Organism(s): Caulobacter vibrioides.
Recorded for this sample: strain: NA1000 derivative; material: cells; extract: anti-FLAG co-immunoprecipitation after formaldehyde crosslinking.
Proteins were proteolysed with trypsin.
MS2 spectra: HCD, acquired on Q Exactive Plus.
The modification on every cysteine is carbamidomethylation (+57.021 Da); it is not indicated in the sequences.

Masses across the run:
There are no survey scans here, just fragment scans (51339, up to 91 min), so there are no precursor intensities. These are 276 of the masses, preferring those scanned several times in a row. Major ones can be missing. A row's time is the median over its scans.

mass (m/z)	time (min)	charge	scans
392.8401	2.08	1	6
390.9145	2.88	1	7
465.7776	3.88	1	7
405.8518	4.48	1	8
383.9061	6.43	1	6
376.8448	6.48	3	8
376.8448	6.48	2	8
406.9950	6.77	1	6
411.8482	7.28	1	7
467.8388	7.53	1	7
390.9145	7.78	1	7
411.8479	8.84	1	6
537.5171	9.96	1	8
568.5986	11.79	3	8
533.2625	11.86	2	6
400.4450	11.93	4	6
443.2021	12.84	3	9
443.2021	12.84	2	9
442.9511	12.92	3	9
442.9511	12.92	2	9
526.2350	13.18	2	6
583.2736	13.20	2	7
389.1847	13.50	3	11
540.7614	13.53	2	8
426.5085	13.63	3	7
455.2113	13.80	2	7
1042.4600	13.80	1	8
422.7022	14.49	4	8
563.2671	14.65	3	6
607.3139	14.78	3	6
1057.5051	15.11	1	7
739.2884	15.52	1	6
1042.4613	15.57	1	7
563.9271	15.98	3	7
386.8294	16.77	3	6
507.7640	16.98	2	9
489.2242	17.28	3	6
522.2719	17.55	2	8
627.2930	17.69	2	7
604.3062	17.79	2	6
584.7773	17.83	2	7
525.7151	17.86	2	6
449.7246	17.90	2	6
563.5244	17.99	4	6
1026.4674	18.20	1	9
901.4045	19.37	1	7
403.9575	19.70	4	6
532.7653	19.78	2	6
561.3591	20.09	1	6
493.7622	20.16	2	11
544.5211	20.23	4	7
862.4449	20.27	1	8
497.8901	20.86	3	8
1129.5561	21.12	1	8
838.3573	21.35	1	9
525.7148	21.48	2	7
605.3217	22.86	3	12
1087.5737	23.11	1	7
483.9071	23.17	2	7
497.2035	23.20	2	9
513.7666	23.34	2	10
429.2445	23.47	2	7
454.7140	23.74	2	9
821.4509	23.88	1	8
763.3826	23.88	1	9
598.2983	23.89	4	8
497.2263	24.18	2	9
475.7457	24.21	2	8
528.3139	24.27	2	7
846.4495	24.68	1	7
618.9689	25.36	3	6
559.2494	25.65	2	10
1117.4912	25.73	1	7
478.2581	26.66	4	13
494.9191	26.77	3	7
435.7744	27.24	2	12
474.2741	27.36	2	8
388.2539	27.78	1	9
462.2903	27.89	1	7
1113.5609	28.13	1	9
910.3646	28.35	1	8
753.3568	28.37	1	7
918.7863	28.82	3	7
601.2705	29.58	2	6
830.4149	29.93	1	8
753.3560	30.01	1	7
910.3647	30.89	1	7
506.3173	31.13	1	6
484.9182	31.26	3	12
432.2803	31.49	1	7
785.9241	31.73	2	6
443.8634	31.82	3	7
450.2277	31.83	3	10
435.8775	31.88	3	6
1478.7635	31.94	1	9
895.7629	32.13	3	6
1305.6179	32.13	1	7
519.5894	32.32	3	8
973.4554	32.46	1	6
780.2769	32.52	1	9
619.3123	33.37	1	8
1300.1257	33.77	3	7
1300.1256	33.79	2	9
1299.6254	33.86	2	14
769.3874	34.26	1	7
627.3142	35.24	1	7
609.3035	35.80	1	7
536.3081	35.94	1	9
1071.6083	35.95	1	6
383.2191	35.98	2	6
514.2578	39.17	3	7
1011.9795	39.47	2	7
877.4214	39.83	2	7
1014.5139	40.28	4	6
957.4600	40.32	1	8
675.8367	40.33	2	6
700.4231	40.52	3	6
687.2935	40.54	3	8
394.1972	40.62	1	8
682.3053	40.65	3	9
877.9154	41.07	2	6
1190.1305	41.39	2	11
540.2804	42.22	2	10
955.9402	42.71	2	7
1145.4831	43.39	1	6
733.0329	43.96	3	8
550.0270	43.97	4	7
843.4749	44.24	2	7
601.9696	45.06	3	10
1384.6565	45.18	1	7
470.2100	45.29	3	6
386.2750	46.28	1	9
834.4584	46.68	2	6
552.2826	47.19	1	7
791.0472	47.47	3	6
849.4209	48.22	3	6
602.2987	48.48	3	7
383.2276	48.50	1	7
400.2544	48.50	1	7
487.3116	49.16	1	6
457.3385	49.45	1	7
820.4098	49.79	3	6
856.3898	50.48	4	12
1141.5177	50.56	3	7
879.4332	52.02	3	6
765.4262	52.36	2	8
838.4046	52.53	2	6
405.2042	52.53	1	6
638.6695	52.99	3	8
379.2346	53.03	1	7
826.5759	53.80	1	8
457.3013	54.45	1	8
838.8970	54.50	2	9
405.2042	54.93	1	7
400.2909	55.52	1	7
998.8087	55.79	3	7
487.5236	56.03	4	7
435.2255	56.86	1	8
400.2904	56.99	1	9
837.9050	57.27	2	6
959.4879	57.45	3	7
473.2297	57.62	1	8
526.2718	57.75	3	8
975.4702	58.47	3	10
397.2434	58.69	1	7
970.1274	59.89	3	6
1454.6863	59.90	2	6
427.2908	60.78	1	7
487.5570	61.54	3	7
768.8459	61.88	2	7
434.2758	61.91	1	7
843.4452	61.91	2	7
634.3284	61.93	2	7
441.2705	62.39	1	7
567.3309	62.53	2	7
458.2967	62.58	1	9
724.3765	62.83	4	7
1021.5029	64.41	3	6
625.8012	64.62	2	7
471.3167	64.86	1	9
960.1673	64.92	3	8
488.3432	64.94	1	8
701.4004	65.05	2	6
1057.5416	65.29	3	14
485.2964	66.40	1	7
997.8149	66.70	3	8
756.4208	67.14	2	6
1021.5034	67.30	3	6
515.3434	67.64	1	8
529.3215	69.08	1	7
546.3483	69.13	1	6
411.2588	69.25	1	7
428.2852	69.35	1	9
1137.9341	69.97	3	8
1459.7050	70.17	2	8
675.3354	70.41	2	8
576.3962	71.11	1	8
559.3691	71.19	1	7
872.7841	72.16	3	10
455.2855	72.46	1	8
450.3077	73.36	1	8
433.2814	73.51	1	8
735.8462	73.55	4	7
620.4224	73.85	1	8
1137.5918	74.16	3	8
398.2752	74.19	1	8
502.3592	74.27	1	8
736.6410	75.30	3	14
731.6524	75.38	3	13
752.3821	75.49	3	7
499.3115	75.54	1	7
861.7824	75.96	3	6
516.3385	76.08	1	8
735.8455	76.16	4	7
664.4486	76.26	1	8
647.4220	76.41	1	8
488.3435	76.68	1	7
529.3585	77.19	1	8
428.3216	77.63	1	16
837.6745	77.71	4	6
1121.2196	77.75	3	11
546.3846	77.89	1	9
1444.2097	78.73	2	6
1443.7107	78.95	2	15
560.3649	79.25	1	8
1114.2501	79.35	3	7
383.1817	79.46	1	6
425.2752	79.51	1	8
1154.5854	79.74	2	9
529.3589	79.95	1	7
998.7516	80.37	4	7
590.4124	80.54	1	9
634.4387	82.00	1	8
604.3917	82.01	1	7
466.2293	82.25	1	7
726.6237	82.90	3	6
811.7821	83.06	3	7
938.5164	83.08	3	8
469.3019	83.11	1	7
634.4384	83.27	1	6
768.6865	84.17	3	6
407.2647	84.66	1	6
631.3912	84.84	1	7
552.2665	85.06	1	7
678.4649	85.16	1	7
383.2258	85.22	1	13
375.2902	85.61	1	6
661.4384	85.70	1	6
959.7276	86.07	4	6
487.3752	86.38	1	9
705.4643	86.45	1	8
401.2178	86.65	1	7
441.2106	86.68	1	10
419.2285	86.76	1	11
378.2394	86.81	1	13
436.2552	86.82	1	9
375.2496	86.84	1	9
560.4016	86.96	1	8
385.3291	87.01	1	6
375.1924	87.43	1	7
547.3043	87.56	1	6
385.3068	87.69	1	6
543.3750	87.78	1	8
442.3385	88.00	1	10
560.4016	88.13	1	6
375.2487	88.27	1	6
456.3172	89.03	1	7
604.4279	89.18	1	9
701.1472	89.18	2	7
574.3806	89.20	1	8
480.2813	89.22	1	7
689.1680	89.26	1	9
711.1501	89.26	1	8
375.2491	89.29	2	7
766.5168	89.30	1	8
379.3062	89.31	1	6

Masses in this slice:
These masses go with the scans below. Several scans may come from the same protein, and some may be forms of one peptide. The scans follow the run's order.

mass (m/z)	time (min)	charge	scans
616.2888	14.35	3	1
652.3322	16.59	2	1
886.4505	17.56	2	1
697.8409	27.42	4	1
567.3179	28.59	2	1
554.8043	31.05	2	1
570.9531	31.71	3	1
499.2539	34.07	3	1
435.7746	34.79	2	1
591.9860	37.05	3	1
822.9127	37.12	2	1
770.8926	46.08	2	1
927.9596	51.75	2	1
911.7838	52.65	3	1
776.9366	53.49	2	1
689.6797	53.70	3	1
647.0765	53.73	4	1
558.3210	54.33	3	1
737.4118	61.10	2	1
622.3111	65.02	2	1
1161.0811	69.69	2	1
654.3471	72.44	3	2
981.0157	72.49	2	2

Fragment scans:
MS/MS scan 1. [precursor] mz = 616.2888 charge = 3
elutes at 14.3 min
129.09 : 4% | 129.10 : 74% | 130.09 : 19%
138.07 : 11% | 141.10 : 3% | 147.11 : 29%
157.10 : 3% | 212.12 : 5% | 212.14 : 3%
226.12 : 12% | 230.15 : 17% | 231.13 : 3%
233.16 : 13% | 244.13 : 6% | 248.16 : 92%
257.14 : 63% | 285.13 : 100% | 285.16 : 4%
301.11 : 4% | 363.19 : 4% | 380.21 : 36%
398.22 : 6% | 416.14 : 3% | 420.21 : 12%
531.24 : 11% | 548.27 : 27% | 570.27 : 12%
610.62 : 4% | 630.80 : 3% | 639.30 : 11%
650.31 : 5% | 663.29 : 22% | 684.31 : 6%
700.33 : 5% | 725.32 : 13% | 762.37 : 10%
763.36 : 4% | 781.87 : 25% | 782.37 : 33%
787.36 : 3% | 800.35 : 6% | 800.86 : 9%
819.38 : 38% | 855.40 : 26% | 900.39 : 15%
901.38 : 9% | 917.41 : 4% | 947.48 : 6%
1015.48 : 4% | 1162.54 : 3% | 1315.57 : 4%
Best match: HFLGDGGTDKGVDQGDTK [confident, 99%]
Source protein: Glucan 1,4-beta-glucosidase (CCNA_00839, A0A0H3C7X7)
Ion assignments: 129.10 is y(1)-H2O; 130.09 is y(1)-NH3; 147.11 is y(1); 157.10 is GV internal; 230.15 is y(2)-H2O; 231.13 is y(2)-NH3; 244.13 is DK internal; 248.16 is y(2); 257.14 is a(2); 285.13 is b(2); 301.11 is DQG internal; 363.19 is y(3); 380.21 is b(3)-H2O; 398.22 is b(3); 416.14 is DQGD internal; 420.21 is y(4); 531.24 is y(5)-NH3; 548.27 is y(5); 570.27 is b(5); 610.62 is p-NH3^3; 630.80 is y(13)-NH3^2; 639.30 is y(13)^2; 650.31 is b(13)^2; 663.29 is y(6); 684.31 is b(7); 725.32 is y(15)^2; 762.37 is y(7); 781.87 is y(16)^2; 800.35 is b(16)^2; 800.86 is b(16)^2 isotope; 819.38 is y(8); 855.40 is y(17)^2; 900.39 is b(9); 947.48 is y(9)

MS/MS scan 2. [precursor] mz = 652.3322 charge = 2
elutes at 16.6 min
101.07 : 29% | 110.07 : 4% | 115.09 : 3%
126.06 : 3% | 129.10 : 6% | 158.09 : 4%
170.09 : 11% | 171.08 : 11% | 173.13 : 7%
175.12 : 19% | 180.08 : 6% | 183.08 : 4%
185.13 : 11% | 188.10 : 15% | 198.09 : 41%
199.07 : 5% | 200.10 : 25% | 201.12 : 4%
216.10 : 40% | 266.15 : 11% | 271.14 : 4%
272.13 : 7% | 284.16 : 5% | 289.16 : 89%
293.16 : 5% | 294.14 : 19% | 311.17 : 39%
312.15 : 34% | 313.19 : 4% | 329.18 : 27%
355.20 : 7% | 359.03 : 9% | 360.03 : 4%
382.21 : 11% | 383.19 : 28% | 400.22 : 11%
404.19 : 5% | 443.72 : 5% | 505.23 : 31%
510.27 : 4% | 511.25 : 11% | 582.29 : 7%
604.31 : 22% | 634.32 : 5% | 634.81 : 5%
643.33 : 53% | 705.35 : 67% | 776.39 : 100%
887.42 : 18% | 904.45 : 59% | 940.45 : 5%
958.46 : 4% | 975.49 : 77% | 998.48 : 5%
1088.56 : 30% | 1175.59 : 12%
Best match: QSIAQATVTDNR [confident, 99%]
Source protein: Prolyl endopeptidase family (CCNA_03801, A0A0H3CCK4)
Ion assignments: 101.07 is a(1); 158.09 is y(1)-NH3; 173.13 is SI-CO internal; 175.12 is y(1); 185.13 is IA internal; 188.10 is a(2); 198.09 is b(2)-H2O; 199.07 is b(2)-NH3; 200.10 is AQ internal; 201.12 is SI internal; 216.10 is b(2); 271.14 is AQA internal; 272.13 is y(2)-NH3; 289.16 is y(2); 311.17 is b(3)-H2O; 312.15 is b(3)-NH3; 313.19 is IAQ internal; 329.18 is b(3); 382.21 is b(4)-H2O; 383.19 is b(4)-NH3; 400.22 is b(4); 404.19 is y(3); 443.72 is y(8)-H2O^2; 505.23 is y(4); 510.27 is b(5)-H2O; 511.25 is b(5)-NH3; 582.29 is b(6)-NH3; 604.31 is y(5); 643.33 is p-H2O^2; 705.35 is y(6); 776.39 is y(7); 887.42 is y(8)-NH3; 904.45 is y(8); 958.46 is y(9)-NH3; 975.49 is y(9); 998.48 is b(10)-NH3; 1088.56 is y(10); 1175.59 is y(11)

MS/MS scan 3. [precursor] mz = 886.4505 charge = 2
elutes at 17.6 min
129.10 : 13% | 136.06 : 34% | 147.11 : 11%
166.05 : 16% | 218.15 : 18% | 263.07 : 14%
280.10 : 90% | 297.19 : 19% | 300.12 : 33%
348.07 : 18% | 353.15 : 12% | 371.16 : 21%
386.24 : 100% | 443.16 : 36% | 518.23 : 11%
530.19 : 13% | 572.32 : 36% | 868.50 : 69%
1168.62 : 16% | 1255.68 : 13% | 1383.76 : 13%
Best match: ESTAQSTAQPAKWPAAK [confident, 99%]
Source protein: Glucan 1,4-beta-glucosidase (CCNA_00839, A0A0H3C7X7)
Ion assignments: 129.10 is y(1)-H2O; 147.11 is y(1); 218.15 is y(2); 297.19 is PAK internal; 300.12 is b(3)-H2O; 371.16 is b(4)-H2O; 386.24 is y(4); 572.32 is y(5); 868.50 is y(8); 1168.62 is y(11); 1255.68 is y(12); 1383.76 is y(13)

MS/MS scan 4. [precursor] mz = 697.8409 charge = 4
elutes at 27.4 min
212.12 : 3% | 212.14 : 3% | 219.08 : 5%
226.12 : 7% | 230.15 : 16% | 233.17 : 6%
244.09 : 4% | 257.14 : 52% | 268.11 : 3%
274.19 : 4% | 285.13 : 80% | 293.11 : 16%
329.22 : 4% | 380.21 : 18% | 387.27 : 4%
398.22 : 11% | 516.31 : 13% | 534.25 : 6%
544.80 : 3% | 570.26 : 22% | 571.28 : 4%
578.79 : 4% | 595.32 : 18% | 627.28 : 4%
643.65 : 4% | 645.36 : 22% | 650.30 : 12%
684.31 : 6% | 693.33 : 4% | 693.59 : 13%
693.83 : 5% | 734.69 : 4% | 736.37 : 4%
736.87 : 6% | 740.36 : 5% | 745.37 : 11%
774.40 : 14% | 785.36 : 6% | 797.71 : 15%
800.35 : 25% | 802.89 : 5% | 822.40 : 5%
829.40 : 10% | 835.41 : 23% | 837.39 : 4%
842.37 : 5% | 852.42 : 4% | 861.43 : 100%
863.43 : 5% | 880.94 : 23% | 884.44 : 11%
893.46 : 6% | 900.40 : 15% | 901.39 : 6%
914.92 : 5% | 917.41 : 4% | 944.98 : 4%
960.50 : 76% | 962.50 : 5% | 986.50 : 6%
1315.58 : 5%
Relative to scan 1, the neutral mass is about 941.49 Da heavier. Recurring here: that scan's b(2), b(3), b(5), b(7), b(13)^2 and b(16)^2.
Best match: HFLGDGGTDKGVDQGDTKVSEEELVR [confident, 99%]
Source protein: Glucan 1,4-beta-glucosidase (CCNA_00839, A0A0H3C7X7)
Ion assignments: 212.14 is TK-H2O internal; 230.15 is TK internal; 244.09 is DQ internal; 257.14 is a(2); 274.19 is y(2); 285.13 is b(2); 329.22 is TKV internal; 380.21 is b(3)-H2O; 387.27 is y(3); 398.22 is b(3); 516.31 is y(4); 534.25 is b(11)-H2O^2; 544.80 is y(9)^2; 570.26 is b(5); 595.32 is y(10)^2; 645.36 is y(5); 650.30 is b(13)^2; 684.31 is b(7); 693.33 is p-H2O^4; 693.59 is p-NH3^4; 736.37 is y(13)-H2O^2; 736.87 is y(13)-NH3^2; 740.36 is y(21)^3; 745.37 is y(13)^2; 774.40 is y(6); 785.36 is b(8); 797.71 is y(23)^3; 800.35 is b(16)^2; 802.89 is y(14)^2; 835.41 is y(24)^3; 842.37 is b(17)-NH3^2; 852.42 is y(15)^2; 861.43 is y(7); 880.94 is y(16)^2; 884.44 is y(25)^3; 914.92 is b(18)^2; 944.98 is y(17)^2; 960.50 is y(8)

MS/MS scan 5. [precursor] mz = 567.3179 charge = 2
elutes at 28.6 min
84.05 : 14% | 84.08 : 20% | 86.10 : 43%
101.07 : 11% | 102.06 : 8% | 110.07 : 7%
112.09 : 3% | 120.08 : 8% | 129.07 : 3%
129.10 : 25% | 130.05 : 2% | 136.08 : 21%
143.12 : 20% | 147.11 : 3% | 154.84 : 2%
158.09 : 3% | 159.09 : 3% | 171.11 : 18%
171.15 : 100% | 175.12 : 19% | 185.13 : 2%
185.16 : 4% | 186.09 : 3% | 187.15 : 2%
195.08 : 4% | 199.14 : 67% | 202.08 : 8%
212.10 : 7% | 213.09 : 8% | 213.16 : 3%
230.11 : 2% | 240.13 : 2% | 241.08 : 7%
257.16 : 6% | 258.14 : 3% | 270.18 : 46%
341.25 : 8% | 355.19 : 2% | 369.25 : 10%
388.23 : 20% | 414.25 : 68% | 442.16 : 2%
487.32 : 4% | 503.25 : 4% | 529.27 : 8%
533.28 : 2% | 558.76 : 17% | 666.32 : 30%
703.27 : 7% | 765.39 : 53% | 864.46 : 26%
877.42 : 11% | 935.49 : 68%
Best match: VVAVVYDNVR [confident, 99%]
Source protein: Prolyl endopeptidase family (CCNA_03801, A0A0H3CCK4)
Ion assignments: 112.09 is imm(R-NH3); 136.08 is imm(Y); 143.12 is VA-CO internal; 158.09 is y(1)-NH3; 171.11 is VA internal; 171.15 is a(2); 175.12 is y(1); 199.14 is b(2); 257.16 is y(2)-NH3; 270.18 is b(3); 341.25 is a(4); 369.25 is b(4); 388.23 is y(3); 503.25 is y(4); 666.32 is y(5); 765.39 is y(6); 864.46 is y(7); 935.49 is y(8)

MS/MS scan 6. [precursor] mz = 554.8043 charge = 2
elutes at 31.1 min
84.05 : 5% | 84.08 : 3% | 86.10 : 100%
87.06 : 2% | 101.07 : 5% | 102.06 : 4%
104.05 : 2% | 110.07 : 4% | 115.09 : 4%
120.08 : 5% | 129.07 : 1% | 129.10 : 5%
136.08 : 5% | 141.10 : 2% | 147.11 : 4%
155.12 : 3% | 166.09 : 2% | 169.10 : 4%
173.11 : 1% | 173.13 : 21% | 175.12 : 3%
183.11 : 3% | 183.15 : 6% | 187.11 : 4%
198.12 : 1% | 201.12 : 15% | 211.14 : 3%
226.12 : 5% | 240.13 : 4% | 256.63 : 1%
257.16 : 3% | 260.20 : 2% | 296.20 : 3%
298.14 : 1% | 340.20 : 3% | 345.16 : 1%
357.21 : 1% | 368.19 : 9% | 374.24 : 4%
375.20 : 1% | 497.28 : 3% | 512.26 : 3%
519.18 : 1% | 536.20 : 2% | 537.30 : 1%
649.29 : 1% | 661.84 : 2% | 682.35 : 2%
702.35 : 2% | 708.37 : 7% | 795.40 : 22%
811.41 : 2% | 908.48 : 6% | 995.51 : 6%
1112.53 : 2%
Best match: no confident match

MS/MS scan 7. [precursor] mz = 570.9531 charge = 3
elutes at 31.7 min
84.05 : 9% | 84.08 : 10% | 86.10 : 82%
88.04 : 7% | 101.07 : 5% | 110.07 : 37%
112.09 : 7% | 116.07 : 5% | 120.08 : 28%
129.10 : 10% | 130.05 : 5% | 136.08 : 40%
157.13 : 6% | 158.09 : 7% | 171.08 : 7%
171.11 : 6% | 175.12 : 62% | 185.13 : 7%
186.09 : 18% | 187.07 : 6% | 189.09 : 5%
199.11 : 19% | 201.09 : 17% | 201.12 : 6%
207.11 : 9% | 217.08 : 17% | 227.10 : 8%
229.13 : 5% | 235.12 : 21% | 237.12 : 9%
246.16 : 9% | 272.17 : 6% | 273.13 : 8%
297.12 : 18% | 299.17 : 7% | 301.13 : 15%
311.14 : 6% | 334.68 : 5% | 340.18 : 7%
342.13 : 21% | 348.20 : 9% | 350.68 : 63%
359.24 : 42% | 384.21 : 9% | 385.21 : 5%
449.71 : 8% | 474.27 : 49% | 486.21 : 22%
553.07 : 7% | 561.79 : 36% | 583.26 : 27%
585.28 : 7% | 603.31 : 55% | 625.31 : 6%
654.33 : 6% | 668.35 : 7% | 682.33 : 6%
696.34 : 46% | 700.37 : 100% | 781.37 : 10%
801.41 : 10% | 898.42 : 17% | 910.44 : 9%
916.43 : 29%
Best match: LPHYNAVDTPEDLAR [confident, 99%]
Source protein: Zinc metalloprotease (CCNA_01955, A0A0H3C7U4)
Ion assignments: 84.05 is imm(E-H2O); 86.10 is imm(L/I); 88.04 is imm(D); 110.07 is imm(H); 112.09 is imm(R-NH3); 136.08 is imm(Y); 157.13 is LA-CO internal; 158.09 is y(1)-NH3; 171.11 is AV internal; 175.12 is y(1); 185.13 is LA internal; 186.09 is NA internal; 189.09 is DT-CO internal; 199.11 is TP internal; 217.08 is DT internal; 227.10 is PE internal; 229.13 is y(2)-NH3; 235.12 is PH internal; 246.16 is y(2); 301.13 is HY internal; 342.13 is PED internal; 348.20 is b(3); 350.68 is y(6)^2; 359.24 is y(3); 449.71 is y(8)-H2O^2; 474.27 is y(4); 486.21 is HYNA internal; 583.26 is PHYNA internal; 603.31 is y(5); 625.31 is b(5); 668.35 is a(6); 682.33 is y(12)^2; 696.34 is b(6); 700.37 is y(6); 801.41 is y(7); 898.42 is y(8)-H2O; 910.44 is b(8); 916.43 is y(8)

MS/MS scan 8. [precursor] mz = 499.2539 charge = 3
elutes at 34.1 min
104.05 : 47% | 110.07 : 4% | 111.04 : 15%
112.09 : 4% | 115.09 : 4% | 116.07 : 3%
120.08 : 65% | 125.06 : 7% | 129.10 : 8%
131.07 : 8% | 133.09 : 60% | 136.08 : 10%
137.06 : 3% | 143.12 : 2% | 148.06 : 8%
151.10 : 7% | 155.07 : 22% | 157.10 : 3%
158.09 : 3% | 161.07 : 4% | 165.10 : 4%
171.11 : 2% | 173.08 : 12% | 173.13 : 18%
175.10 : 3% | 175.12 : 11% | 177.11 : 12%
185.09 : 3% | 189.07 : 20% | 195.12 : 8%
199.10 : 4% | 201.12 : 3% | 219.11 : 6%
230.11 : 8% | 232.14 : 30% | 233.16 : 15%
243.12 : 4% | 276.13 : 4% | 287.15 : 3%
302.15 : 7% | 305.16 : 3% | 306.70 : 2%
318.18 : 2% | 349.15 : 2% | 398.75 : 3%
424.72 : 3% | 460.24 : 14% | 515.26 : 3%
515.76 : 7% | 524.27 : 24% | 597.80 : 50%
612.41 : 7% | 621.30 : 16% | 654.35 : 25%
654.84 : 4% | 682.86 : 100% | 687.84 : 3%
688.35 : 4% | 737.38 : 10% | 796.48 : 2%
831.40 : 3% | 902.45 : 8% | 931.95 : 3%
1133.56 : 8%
Best match: MGLFQAARPYEGR [confident, 99%]
Source protein: Glucan 1,4-beta-glucosidase (CCNA_00839, A0A0H3C7X7)
Ion assignments: 104.05 is imm(M); 112.09 is imm(R-NH3); 120.08 is imm(F); 136.08 is imm(Y); 143.12 is GL-CO internal; 158.09 is y(1)-NH3; 161.07 is a(2); 171.11 is GL internal; 175.12 is y(1); 189.07 is b(2); 232.14 is y(2); 276.13 is FQ internal; 302.15 is b(3); 318.18 is GLF internal; 424.72 is y(7)^2; 460.24 is y(8)^2; 515.76 is y(9)-NH3^2; 524.27 is y(9)^2; 597.80 is y(10)^2; 621.30 is y(5); 654.35 is y(11)^2; 682.86 is y(12)^2; 902.45 is y(8)-NH3

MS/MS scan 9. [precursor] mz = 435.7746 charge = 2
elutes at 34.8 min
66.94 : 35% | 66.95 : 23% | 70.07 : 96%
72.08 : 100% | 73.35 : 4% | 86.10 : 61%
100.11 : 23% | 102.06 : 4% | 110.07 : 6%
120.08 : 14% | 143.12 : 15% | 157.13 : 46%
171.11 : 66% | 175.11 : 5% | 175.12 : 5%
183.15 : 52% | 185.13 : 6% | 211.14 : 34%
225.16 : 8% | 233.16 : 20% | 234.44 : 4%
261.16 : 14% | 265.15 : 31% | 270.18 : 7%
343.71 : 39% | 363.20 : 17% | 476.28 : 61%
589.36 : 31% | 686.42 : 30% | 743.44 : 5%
Best match: ALPLITSR [confident, 99%]
Source protein: Bifunctional uridylyltransferase/uridylyl-removing enzyme (glnD, B8GWX0)
Ion assignments: 70.07 is imm(P); 86.10 is imm(L/I); 157.13 is a(2); 175.12 is y(1); 183.15 is LP-CO internal; 185.13 is b(2); 211.14 is LP internal; 343.71 is y(6)^2; 363.20 is y(3); 476.28 is y(4); 589.36 is y(5); 686.42 is y(6)

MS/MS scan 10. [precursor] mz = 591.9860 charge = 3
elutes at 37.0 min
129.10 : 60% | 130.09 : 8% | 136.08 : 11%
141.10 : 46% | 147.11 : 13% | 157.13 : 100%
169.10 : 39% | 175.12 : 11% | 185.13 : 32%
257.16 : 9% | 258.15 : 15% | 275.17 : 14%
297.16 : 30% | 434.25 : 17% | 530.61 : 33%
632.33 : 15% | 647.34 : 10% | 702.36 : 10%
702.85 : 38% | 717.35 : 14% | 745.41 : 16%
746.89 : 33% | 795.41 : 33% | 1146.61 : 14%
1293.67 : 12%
Best match: ALPAQFDASKLEVEQK [confident, 99%]
Source protein: Prolyl endopeptidase family (CCNA_03801, A0A0H3CCK4)
Ion assignments: 129.10 is y(1)-H2O; 130.09 is y(1)-NH3; 141.10 is PA-CO internal; 147.11 is y(1); 157.13 is a(2); 169.10 is PA internal; 185.13 is b(2); 257.16 is y(2)-H2O; 258.15 is y(2)-NH3; 275.17 is y(2); 297.16 is PAQ internal; 530.61 is y(14)^3; 632.33 is y(5); 647.34 is y(11)^2; 702.36 is y(12)-H2O^2; 702.85 is y(12)-NH3^2; 745.41 is y(6); 746.89 is y(13)^2; 795.41 is y(14)^2; 1146.61 is y(10); 1293.67 is y(11)

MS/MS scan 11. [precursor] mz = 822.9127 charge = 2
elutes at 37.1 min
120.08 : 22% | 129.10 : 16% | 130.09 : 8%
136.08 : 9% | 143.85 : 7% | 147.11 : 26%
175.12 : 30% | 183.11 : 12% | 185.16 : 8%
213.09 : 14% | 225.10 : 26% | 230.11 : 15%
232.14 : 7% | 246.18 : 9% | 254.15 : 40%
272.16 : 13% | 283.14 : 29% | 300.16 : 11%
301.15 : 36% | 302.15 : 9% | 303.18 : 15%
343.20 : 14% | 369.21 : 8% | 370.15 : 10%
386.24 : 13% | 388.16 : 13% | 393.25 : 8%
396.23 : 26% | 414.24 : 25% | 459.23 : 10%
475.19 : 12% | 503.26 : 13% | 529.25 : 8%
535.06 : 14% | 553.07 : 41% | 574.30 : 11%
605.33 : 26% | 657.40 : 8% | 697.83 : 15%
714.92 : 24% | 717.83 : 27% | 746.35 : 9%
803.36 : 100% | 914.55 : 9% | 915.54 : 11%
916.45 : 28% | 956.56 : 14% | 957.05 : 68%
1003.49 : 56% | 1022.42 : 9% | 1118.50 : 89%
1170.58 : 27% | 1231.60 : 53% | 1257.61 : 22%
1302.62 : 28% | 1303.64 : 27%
Best match: LSAAALDSIGNEAEQR [confident, 99%]
Source protein: Bifunctional uridylyltransferase/uridylyl-removing enzyme (glnD, B8GWX0)
Ion assignments: 175.12 is y(1); 183.11 is b(2)-H2O; 230.11 is SAA internal; 254.15 is b(3)-H2O; 272.16 is b(3); 300.16 is ALD internal; 301.15 is SAAA internal; 303.18 is y(2); 343.20 is b(4); 386.24 is a(5); 396.23 is b(5)-H2O; 414.24 is b(5); 503.26 is y(4); 746.35 is y(6); 803.36 is y(7); 916.45 is y(8); 1003.49 is y(9); 1118.50 is y(10); 1231.60 is y(11); 1302.62 is y(12)

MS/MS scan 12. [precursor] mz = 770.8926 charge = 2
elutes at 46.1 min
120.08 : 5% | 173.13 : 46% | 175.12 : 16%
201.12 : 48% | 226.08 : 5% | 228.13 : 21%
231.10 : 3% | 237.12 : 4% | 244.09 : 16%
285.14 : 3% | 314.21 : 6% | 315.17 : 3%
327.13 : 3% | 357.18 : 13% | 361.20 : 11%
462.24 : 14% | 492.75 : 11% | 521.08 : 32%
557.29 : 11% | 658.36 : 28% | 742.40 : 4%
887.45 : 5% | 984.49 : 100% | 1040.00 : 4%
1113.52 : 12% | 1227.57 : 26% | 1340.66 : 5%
Best match: SLLNEPDNPVTWR [confident, 99%]
Source protein: Zinc metalloprotease (CCNA_01955, A0A0H3C7U4)
Ion assignments: 173.13 is a(2); 175.12 is y(1); 201.12 is b(2); 226.08 is NE-H2O internal; 228.13 is LN internal; 244.09 is NE internal; 314.21 is b(3); 327.13 is PDN internal; 357.18 is LNE internal; 361.20 is y(2); 462.24 is y(3); 492.75 is y(8)^2; 557.29 is b(5); 658.36 is y(5); 984.49 is y(8); 1113.52 is y(9); 1227.57 is y(10); 1340.66 is y(11)

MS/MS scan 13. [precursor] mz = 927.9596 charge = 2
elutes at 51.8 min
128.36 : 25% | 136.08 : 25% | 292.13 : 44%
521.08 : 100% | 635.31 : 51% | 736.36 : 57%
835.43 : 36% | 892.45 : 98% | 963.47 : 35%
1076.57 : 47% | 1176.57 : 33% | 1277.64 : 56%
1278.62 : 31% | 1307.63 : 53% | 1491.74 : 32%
Best match: VLDGYACALGVTPSFER [fairly confident, 90%]
Source protein: Acid phosphatase (CCNA_00363, A0A0H3C548)
Ion assignments: 136.08 is imm(Y); 292.13 is GYA internal; 635.31 is y(5); 736.36 is y(6); 835.43 is y(7); 892.45 is y(8); 963.47 is b(9); 1076.57 is y(10); 1307.63 is y(12)

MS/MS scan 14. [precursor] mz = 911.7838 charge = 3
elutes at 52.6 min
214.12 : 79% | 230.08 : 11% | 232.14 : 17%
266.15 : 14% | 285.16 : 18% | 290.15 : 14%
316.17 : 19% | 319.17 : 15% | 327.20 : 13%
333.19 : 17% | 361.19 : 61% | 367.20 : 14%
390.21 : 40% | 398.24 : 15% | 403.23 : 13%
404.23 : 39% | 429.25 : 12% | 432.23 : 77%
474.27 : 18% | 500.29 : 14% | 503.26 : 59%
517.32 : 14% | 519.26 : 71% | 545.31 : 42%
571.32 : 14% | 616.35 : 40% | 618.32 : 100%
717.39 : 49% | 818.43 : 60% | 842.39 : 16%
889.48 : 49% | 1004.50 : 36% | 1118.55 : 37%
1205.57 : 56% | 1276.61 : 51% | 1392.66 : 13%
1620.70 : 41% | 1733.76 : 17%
Best match: AAAFAIAPSVTIDNDASNDATVVEASGR [confident, 99%]
Source protein: Bifunctional uridylyltransferase/uridylyl-removing enzyme (glnD, B8GWX0)
Ion assignments: 214.12 is b(3); 230.08 is DN internal; 232.14 is y(2); 290.15 is AAF internal; 319.17 is y(3); 333.19 is a(4); 361.19 is b(4); 390.21 is y(4); 403.23 is AFAI internal; 404.23 is a(5); 432.23 is b(5); 517.32 is a(6); 519.26 is y(5); 545.31 is b(6); 616.35 is b(7); 618.32 is y(6); 717.39 is y(7); 818.43 is y(8); 889.48 is y(9); 1004.50 is y(10); 1118.55 is y(11); 1205.57 is y(12); 1276.61 is y(13); 1620.70 is y(16)

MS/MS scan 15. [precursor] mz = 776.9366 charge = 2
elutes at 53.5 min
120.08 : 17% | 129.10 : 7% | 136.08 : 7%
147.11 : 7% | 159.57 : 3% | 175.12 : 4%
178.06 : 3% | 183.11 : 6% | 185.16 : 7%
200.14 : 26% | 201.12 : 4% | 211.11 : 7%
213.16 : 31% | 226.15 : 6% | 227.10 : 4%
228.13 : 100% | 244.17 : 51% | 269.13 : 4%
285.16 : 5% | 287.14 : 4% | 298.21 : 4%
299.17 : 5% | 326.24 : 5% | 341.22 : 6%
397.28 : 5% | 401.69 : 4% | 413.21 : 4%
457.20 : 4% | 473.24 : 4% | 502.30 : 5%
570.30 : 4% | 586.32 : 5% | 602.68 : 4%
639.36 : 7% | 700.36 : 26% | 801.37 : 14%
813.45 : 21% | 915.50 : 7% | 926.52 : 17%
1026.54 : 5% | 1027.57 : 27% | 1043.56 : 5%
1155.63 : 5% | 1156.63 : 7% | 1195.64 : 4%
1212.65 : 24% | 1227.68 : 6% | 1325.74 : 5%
Best match: INLGQTLINLNDPK [confident, 99%]
Source protein: Zinc metalloprotease (CCNA_01955, A0A0H3C7U4)
Ion assignments: 129.10 is y(1)-H2O; 147.11 is y(1); 200.14 is a(2); 211.11 is b(2)-NH3; 226.15 is y(2)-H2O; 228.13 is b(2); 244.17 is y(2); 269.13 is GQT-H2O internal; 285.16 is NLG internal; 287.14 is GQT internal; 299.17 is LGQ internal; 341.22 is b(3); 413.21 is NLGQ internal; 457.20 is NLND internal; 473.24 is y(4); 586.32 is y(5); 700.36 is y(6); 813.45 is y(7); 926.52 is y(8); 1027.57 is y(9); 1155.63 is y(10); 1195.64 is y(11)-NH3; 1212.65 is y(11); 1325.74 is y(12)

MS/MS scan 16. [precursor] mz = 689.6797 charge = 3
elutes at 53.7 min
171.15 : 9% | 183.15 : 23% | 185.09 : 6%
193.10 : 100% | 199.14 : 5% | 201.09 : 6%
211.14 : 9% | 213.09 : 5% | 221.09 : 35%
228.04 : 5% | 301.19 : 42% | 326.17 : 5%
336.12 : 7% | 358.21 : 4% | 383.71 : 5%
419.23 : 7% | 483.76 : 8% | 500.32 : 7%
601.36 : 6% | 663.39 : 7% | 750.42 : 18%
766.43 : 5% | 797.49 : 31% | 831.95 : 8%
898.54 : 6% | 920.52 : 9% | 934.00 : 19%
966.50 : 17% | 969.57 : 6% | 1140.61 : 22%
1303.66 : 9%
Best match: GYDPLFAYGYGLSYAKPGK [confident, 99%]
Source protein: Glucan 1,4-beta-glucosidase (CCNA_00839, A0A0H3C7X7)
Ion assignments: 183.15 is PL-CO internal; 185.09 is DP-CO internal; 193.10 is a(2); 211.14 is PL internal; 213.09 is DP internal; 221.09 is b(2); 301.19 is y(3); 326.17 is DPL internal; 336.12 is b(3); 358.21 is PLF internal; 500.32 is y(5); 663.39 is y(6); 750.42 is y(7); 920.52 is y(9); 1140.61 is y(11); 1303.66 is y(12)

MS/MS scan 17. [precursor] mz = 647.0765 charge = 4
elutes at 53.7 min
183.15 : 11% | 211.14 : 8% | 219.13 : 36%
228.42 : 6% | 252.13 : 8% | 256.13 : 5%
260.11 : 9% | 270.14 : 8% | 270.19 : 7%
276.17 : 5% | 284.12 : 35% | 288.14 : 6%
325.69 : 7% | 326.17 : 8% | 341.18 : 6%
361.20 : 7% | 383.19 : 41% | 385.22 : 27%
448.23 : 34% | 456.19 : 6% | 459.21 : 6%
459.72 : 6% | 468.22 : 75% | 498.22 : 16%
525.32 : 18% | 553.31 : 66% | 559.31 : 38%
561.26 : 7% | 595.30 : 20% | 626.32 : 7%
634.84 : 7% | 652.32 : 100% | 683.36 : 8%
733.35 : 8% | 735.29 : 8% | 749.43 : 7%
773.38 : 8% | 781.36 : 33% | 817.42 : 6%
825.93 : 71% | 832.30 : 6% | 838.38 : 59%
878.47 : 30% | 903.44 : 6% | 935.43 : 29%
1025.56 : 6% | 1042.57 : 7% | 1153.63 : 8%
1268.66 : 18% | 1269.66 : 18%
Best match: LRDPAPVEFKDPLGDPGEGFSWR [confident, 99%]
Source protein: Uncharacterized protein (CCNA_01135, A0A0H3C776)
Ion assignments: 183.15 is PL-CO internal; 211.14 is PL internal; 270.19 is b(2); 276.17 is FK internal; 284.12 is DPA internal; 325.69 is b(6)^2; 326.17 is PVE internal; 341.18 is KDP internal; 361.20 is y(2); 383.19 is DPLG internal; 385.22 is b(3); 448.23 is y(3); 459.21 is y(8)-H2O^2; 459.72 is y(8)-H2O^2 isotope; 468.22 is y(8)^2; 525.32 is a(5); 553.31 is b(5); 595.30 is y(4); 626.32 is b(11)-NH3^2; 634.84 is b(11)^2; 652.32 is y(5); 683.36 is b(12)^2; 749.43 is b(7); 781.36 is y(6); 817.42 is b(15)-NH3^2; 825.93 is b(15)^2; 838.38 is y(7); 878.47 is b(8); 935.43 is y(8); 1153.63 is b(10); 1268.66 is b(11); 1269.66 is b(11) isotope

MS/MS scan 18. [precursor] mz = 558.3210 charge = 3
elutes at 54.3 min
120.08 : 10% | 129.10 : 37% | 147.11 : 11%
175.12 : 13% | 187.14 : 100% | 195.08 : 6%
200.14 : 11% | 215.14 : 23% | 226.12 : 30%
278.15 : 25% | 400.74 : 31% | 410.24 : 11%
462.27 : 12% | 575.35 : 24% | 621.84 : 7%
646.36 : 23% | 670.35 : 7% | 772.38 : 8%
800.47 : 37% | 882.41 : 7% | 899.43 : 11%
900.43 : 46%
Best match: AKLEGFLNPQIALMK [confident, 99%]
Source protein: Zinc metalloprotease (CCNA_01955, A0A0H3C7U4)
Ion assignments: 120.08 is imm(F); 129.10 is y(1)-H2O; 147.11 is y(1); 200.14 is b(2); 278.15 is y(2); 400.74 is y(7)^2; 410.24 is PQIA internal; 462.27 is y(4); 575.35 is y(5); 646.36 is b(6); 800.47 is y(7)

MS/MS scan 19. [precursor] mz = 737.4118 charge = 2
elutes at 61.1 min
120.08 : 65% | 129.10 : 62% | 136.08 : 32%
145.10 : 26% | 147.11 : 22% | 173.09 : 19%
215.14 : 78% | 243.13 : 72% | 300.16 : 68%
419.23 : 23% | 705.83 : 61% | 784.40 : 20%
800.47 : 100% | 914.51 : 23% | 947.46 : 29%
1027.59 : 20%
Best match: LEGFLNPQIALMK [confident, 99%]
Source protein: Zinc metalloprotease (CCNA_01955, A0A0H3C7U4)
Ion assignments: 120.08 is imm(F); 129.10 is y(1)-H2O; 147.11 is y(1); 215.14 is a(2); 243.13 is b(2); 300.16 is b(3); 800.47 is y(7); 914.51 is y(8); 1027.59 is y(9)

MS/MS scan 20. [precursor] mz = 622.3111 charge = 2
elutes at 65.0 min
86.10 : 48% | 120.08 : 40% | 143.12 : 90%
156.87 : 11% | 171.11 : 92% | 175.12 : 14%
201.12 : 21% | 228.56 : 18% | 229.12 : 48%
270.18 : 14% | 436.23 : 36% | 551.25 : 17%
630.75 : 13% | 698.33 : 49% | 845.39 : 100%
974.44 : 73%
Best match: GLVEFFDNFR [confident, 99%]
Source protein: Zinc metalloprotease (CCNA_01955, A0A0H3C7U4)
Ion assignments: 86.10 is imm(L/I); 120.08 is imm(F); 143.12 is a(2); 171.11 is b(2); 175.12 is y(1); 201.12 is VE-CO internal; 229.12 is VE internal; 270.18 is b(3); 436.23 is y(3); 551.25 is y(4); 698.33 is y(5); 845.39 is y(6); 974.44 is y(7)

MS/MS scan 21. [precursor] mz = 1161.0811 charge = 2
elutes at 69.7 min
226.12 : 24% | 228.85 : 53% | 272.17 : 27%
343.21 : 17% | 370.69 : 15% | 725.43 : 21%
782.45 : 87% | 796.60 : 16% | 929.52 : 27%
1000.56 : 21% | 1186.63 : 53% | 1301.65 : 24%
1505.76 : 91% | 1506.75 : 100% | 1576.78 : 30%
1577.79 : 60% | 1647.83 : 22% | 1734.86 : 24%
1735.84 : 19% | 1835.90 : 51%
Best match: ATALETSAAGFDWAFGPTLAAPR [confident, 99%]
Source protein: Glucan 1,4-beta-glucosidase (CCNA_00839, A0A0H3C7X7)
Ion assignments: 226.12 is b(3)-H2O; 272.17 is y(2); 343.21 is y(3); 725.43 is y(7); 782.45 is y(8); 929.52 is y(9); 1000.56 is y(10); 1186.63 is y(11); 1301.65 is y(12); 1505.76 is y(14); 1506.75 is y(14) isotope; 1576.78 is y(15); 1647.83 is y(16); 1734.86 is y(17); 1835.90 is y(18)

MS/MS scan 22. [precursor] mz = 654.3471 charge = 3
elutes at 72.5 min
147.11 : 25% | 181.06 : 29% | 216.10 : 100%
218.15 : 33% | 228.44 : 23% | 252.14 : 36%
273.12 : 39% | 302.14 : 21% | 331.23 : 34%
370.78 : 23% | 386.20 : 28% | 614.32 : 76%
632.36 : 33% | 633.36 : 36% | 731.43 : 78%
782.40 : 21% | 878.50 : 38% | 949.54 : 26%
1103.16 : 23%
Best match: SQGLIDPATEAFVDSVLAK [confident, 99%]
Source protein: Glucan 1,4-beta-glucosidase (CCNA_00839, A0A0H3C7X7)
Ion assignments: 147.11 is y(1); 216.10 is b(2); 218.15 is y(2); 273.12 is b(3); 302.14 is ATE internal; 331.23 is y(3); 386.20 is b(4); 614.32 is b(6); 632.36 is y(6); 731.43 is y(7); 782.40 is b(8); 878.50 is y(8); 949.54 is y(9)

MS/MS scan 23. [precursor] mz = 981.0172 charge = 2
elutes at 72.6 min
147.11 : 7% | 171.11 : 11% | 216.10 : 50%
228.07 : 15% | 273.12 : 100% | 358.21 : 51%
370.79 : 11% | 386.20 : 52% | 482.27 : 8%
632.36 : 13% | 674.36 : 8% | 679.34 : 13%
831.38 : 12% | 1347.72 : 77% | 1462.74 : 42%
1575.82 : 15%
The same neutral mass as scan 22, in a different charge state and at about the same time. Shared peaks include that scan's b(2), b(3), b(4), y(1) and y(6).
Best match: SQGLIDPATEAFVDSVLAK [fairly confident, 90%]
Source protein: Glucan 1,4-beta-glucosidase (CCNA_00839, A0A0H3C7X7)
Ion assignments: 147.11 is y(1); 171.11 is GL internal; 216.10 is b(2); 273.12 is b(3); 358.21 is a(4); 386.20 is b(4); 632.36 is y(6); 674.36 is y(13)^2; 1347.72 is y(13); 1462.74 is y(14); 1575.82 is y(15)

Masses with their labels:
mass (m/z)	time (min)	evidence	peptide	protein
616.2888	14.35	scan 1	HFLGDGGTDKGVDQGDTK	Glucan 1,4-beta-glucosidase (A0A0H3C7X7)
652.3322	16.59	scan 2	QSIAQATVTDNR	Prolyl endopeptidase family (A0A0H3CCK4)
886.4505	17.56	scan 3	ESTAQSTAQPAKWPAAK	Glucan 1,4-beta-glucosidase (A0A0H3C7X7)
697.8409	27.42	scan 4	HFLGDGGTDKGVDQGDTKVSEEELVR	Glucan 1,4-beta-glucosidase (A0A0H3C7X7)
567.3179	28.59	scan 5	VVAVVYDNVR	Prolyl endopeptidase family (A0A0H3CCK4)
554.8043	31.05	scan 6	unknown	-
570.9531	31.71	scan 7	LPHYNAVDTPEDLAR	Zinc metalloprotease (A0A0H3C7U4)
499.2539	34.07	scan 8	MGLFQAARPYEGR	Glucan 1,4-beta-glucosidase (A0A0H3C7X7)
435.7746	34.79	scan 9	ALPLITSR	glnD
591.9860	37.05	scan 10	ALPAQFDASKLEVEQK	Prolyl endopeptidase family (A0A0H3CCK4)
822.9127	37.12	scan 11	LSAAALDSIGNEAEQR	glnD
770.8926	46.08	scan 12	SLLNEPDNPVTWR	Zinc metalloprotease (A0A0H3C7U4)
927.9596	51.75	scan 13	VLDGYACALGVTPSFER	Acid phosphatase (A0A0H3C548)
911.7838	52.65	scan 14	AAAFAIAPSVTIDNDASNDATVVEASGR	glnD
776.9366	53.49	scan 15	INLGQTLINLNDPK	Zinc metalloprotease (A0A0H3C7U4)
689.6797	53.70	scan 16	GYDPLFAYGYGLSYAKPGK	Glucan 1,4-beta-glucosidase (A0A0H3C7X7)
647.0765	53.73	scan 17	LRDPAPVEFKDPLGDPGEGFSWR	Uncharacterized protein (A0A0H3C776)
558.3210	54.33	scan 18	AKLEGFLNPQIALMK	Zinc metalloprotease (A0A0H3C7U4)
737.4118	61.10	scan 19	LEGFLNPQIALMK	Zinc metalloprotease (A0A0H3C7U4)
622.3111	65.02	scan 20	GLVEFFDNFR	Zinc metalloprotease (A0A0H3C7U4)
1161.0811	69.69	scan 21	ATALETSAAGFDWAFGPTLAAPR	Glucan 1,4-beta-glucosidase (A0A0H3C7X7)
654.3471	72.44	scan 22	SQGLIDPATEAFVDSVLAK	Glucan 1,4-beta-glucosidase (A0A0H3C7X7)
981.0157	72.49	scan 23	SQGLIDPATEAFVDSVLAK	Glucan 1,4-beta-glucosidase (A0A0H3C7X7)

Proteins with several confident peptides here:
- Scans 1, 3, 4, 8, 16, 21, 22 and 23: 7 peptides of Glucan 1,4-beta-glucosidase (CCNA_00839, A0A0H3C7X7). These scans cover residues 26-61, 174-196, 251-276, 396-408 and 630-648 of its 826 residues.
- Scans 2, 5 and 10: 3 peptides of Prolyl endopeptidase family (CCNA_03801, A0A0H3CCK4). These scans cover residues 394-415 and 482-497 of its 753 residues.
- Scans 7, 12, 15, 18, 19 and 20: 6 peptides of Zinc metalloprotease (CCNA_01955, A0A0H3C7U4). These scans cover residues 197-206, 240-254, 260-274, 354-367 and 379-391 of its 473 residues.
- Scans 9, 11 and 14: 3 peptides of Bifunctional uridylyltransferase/uridylyl-removing enzyme (glnD, B8GWX0). These scans cover residues 23-38, 431-438 and 827-854 of its 940 residues.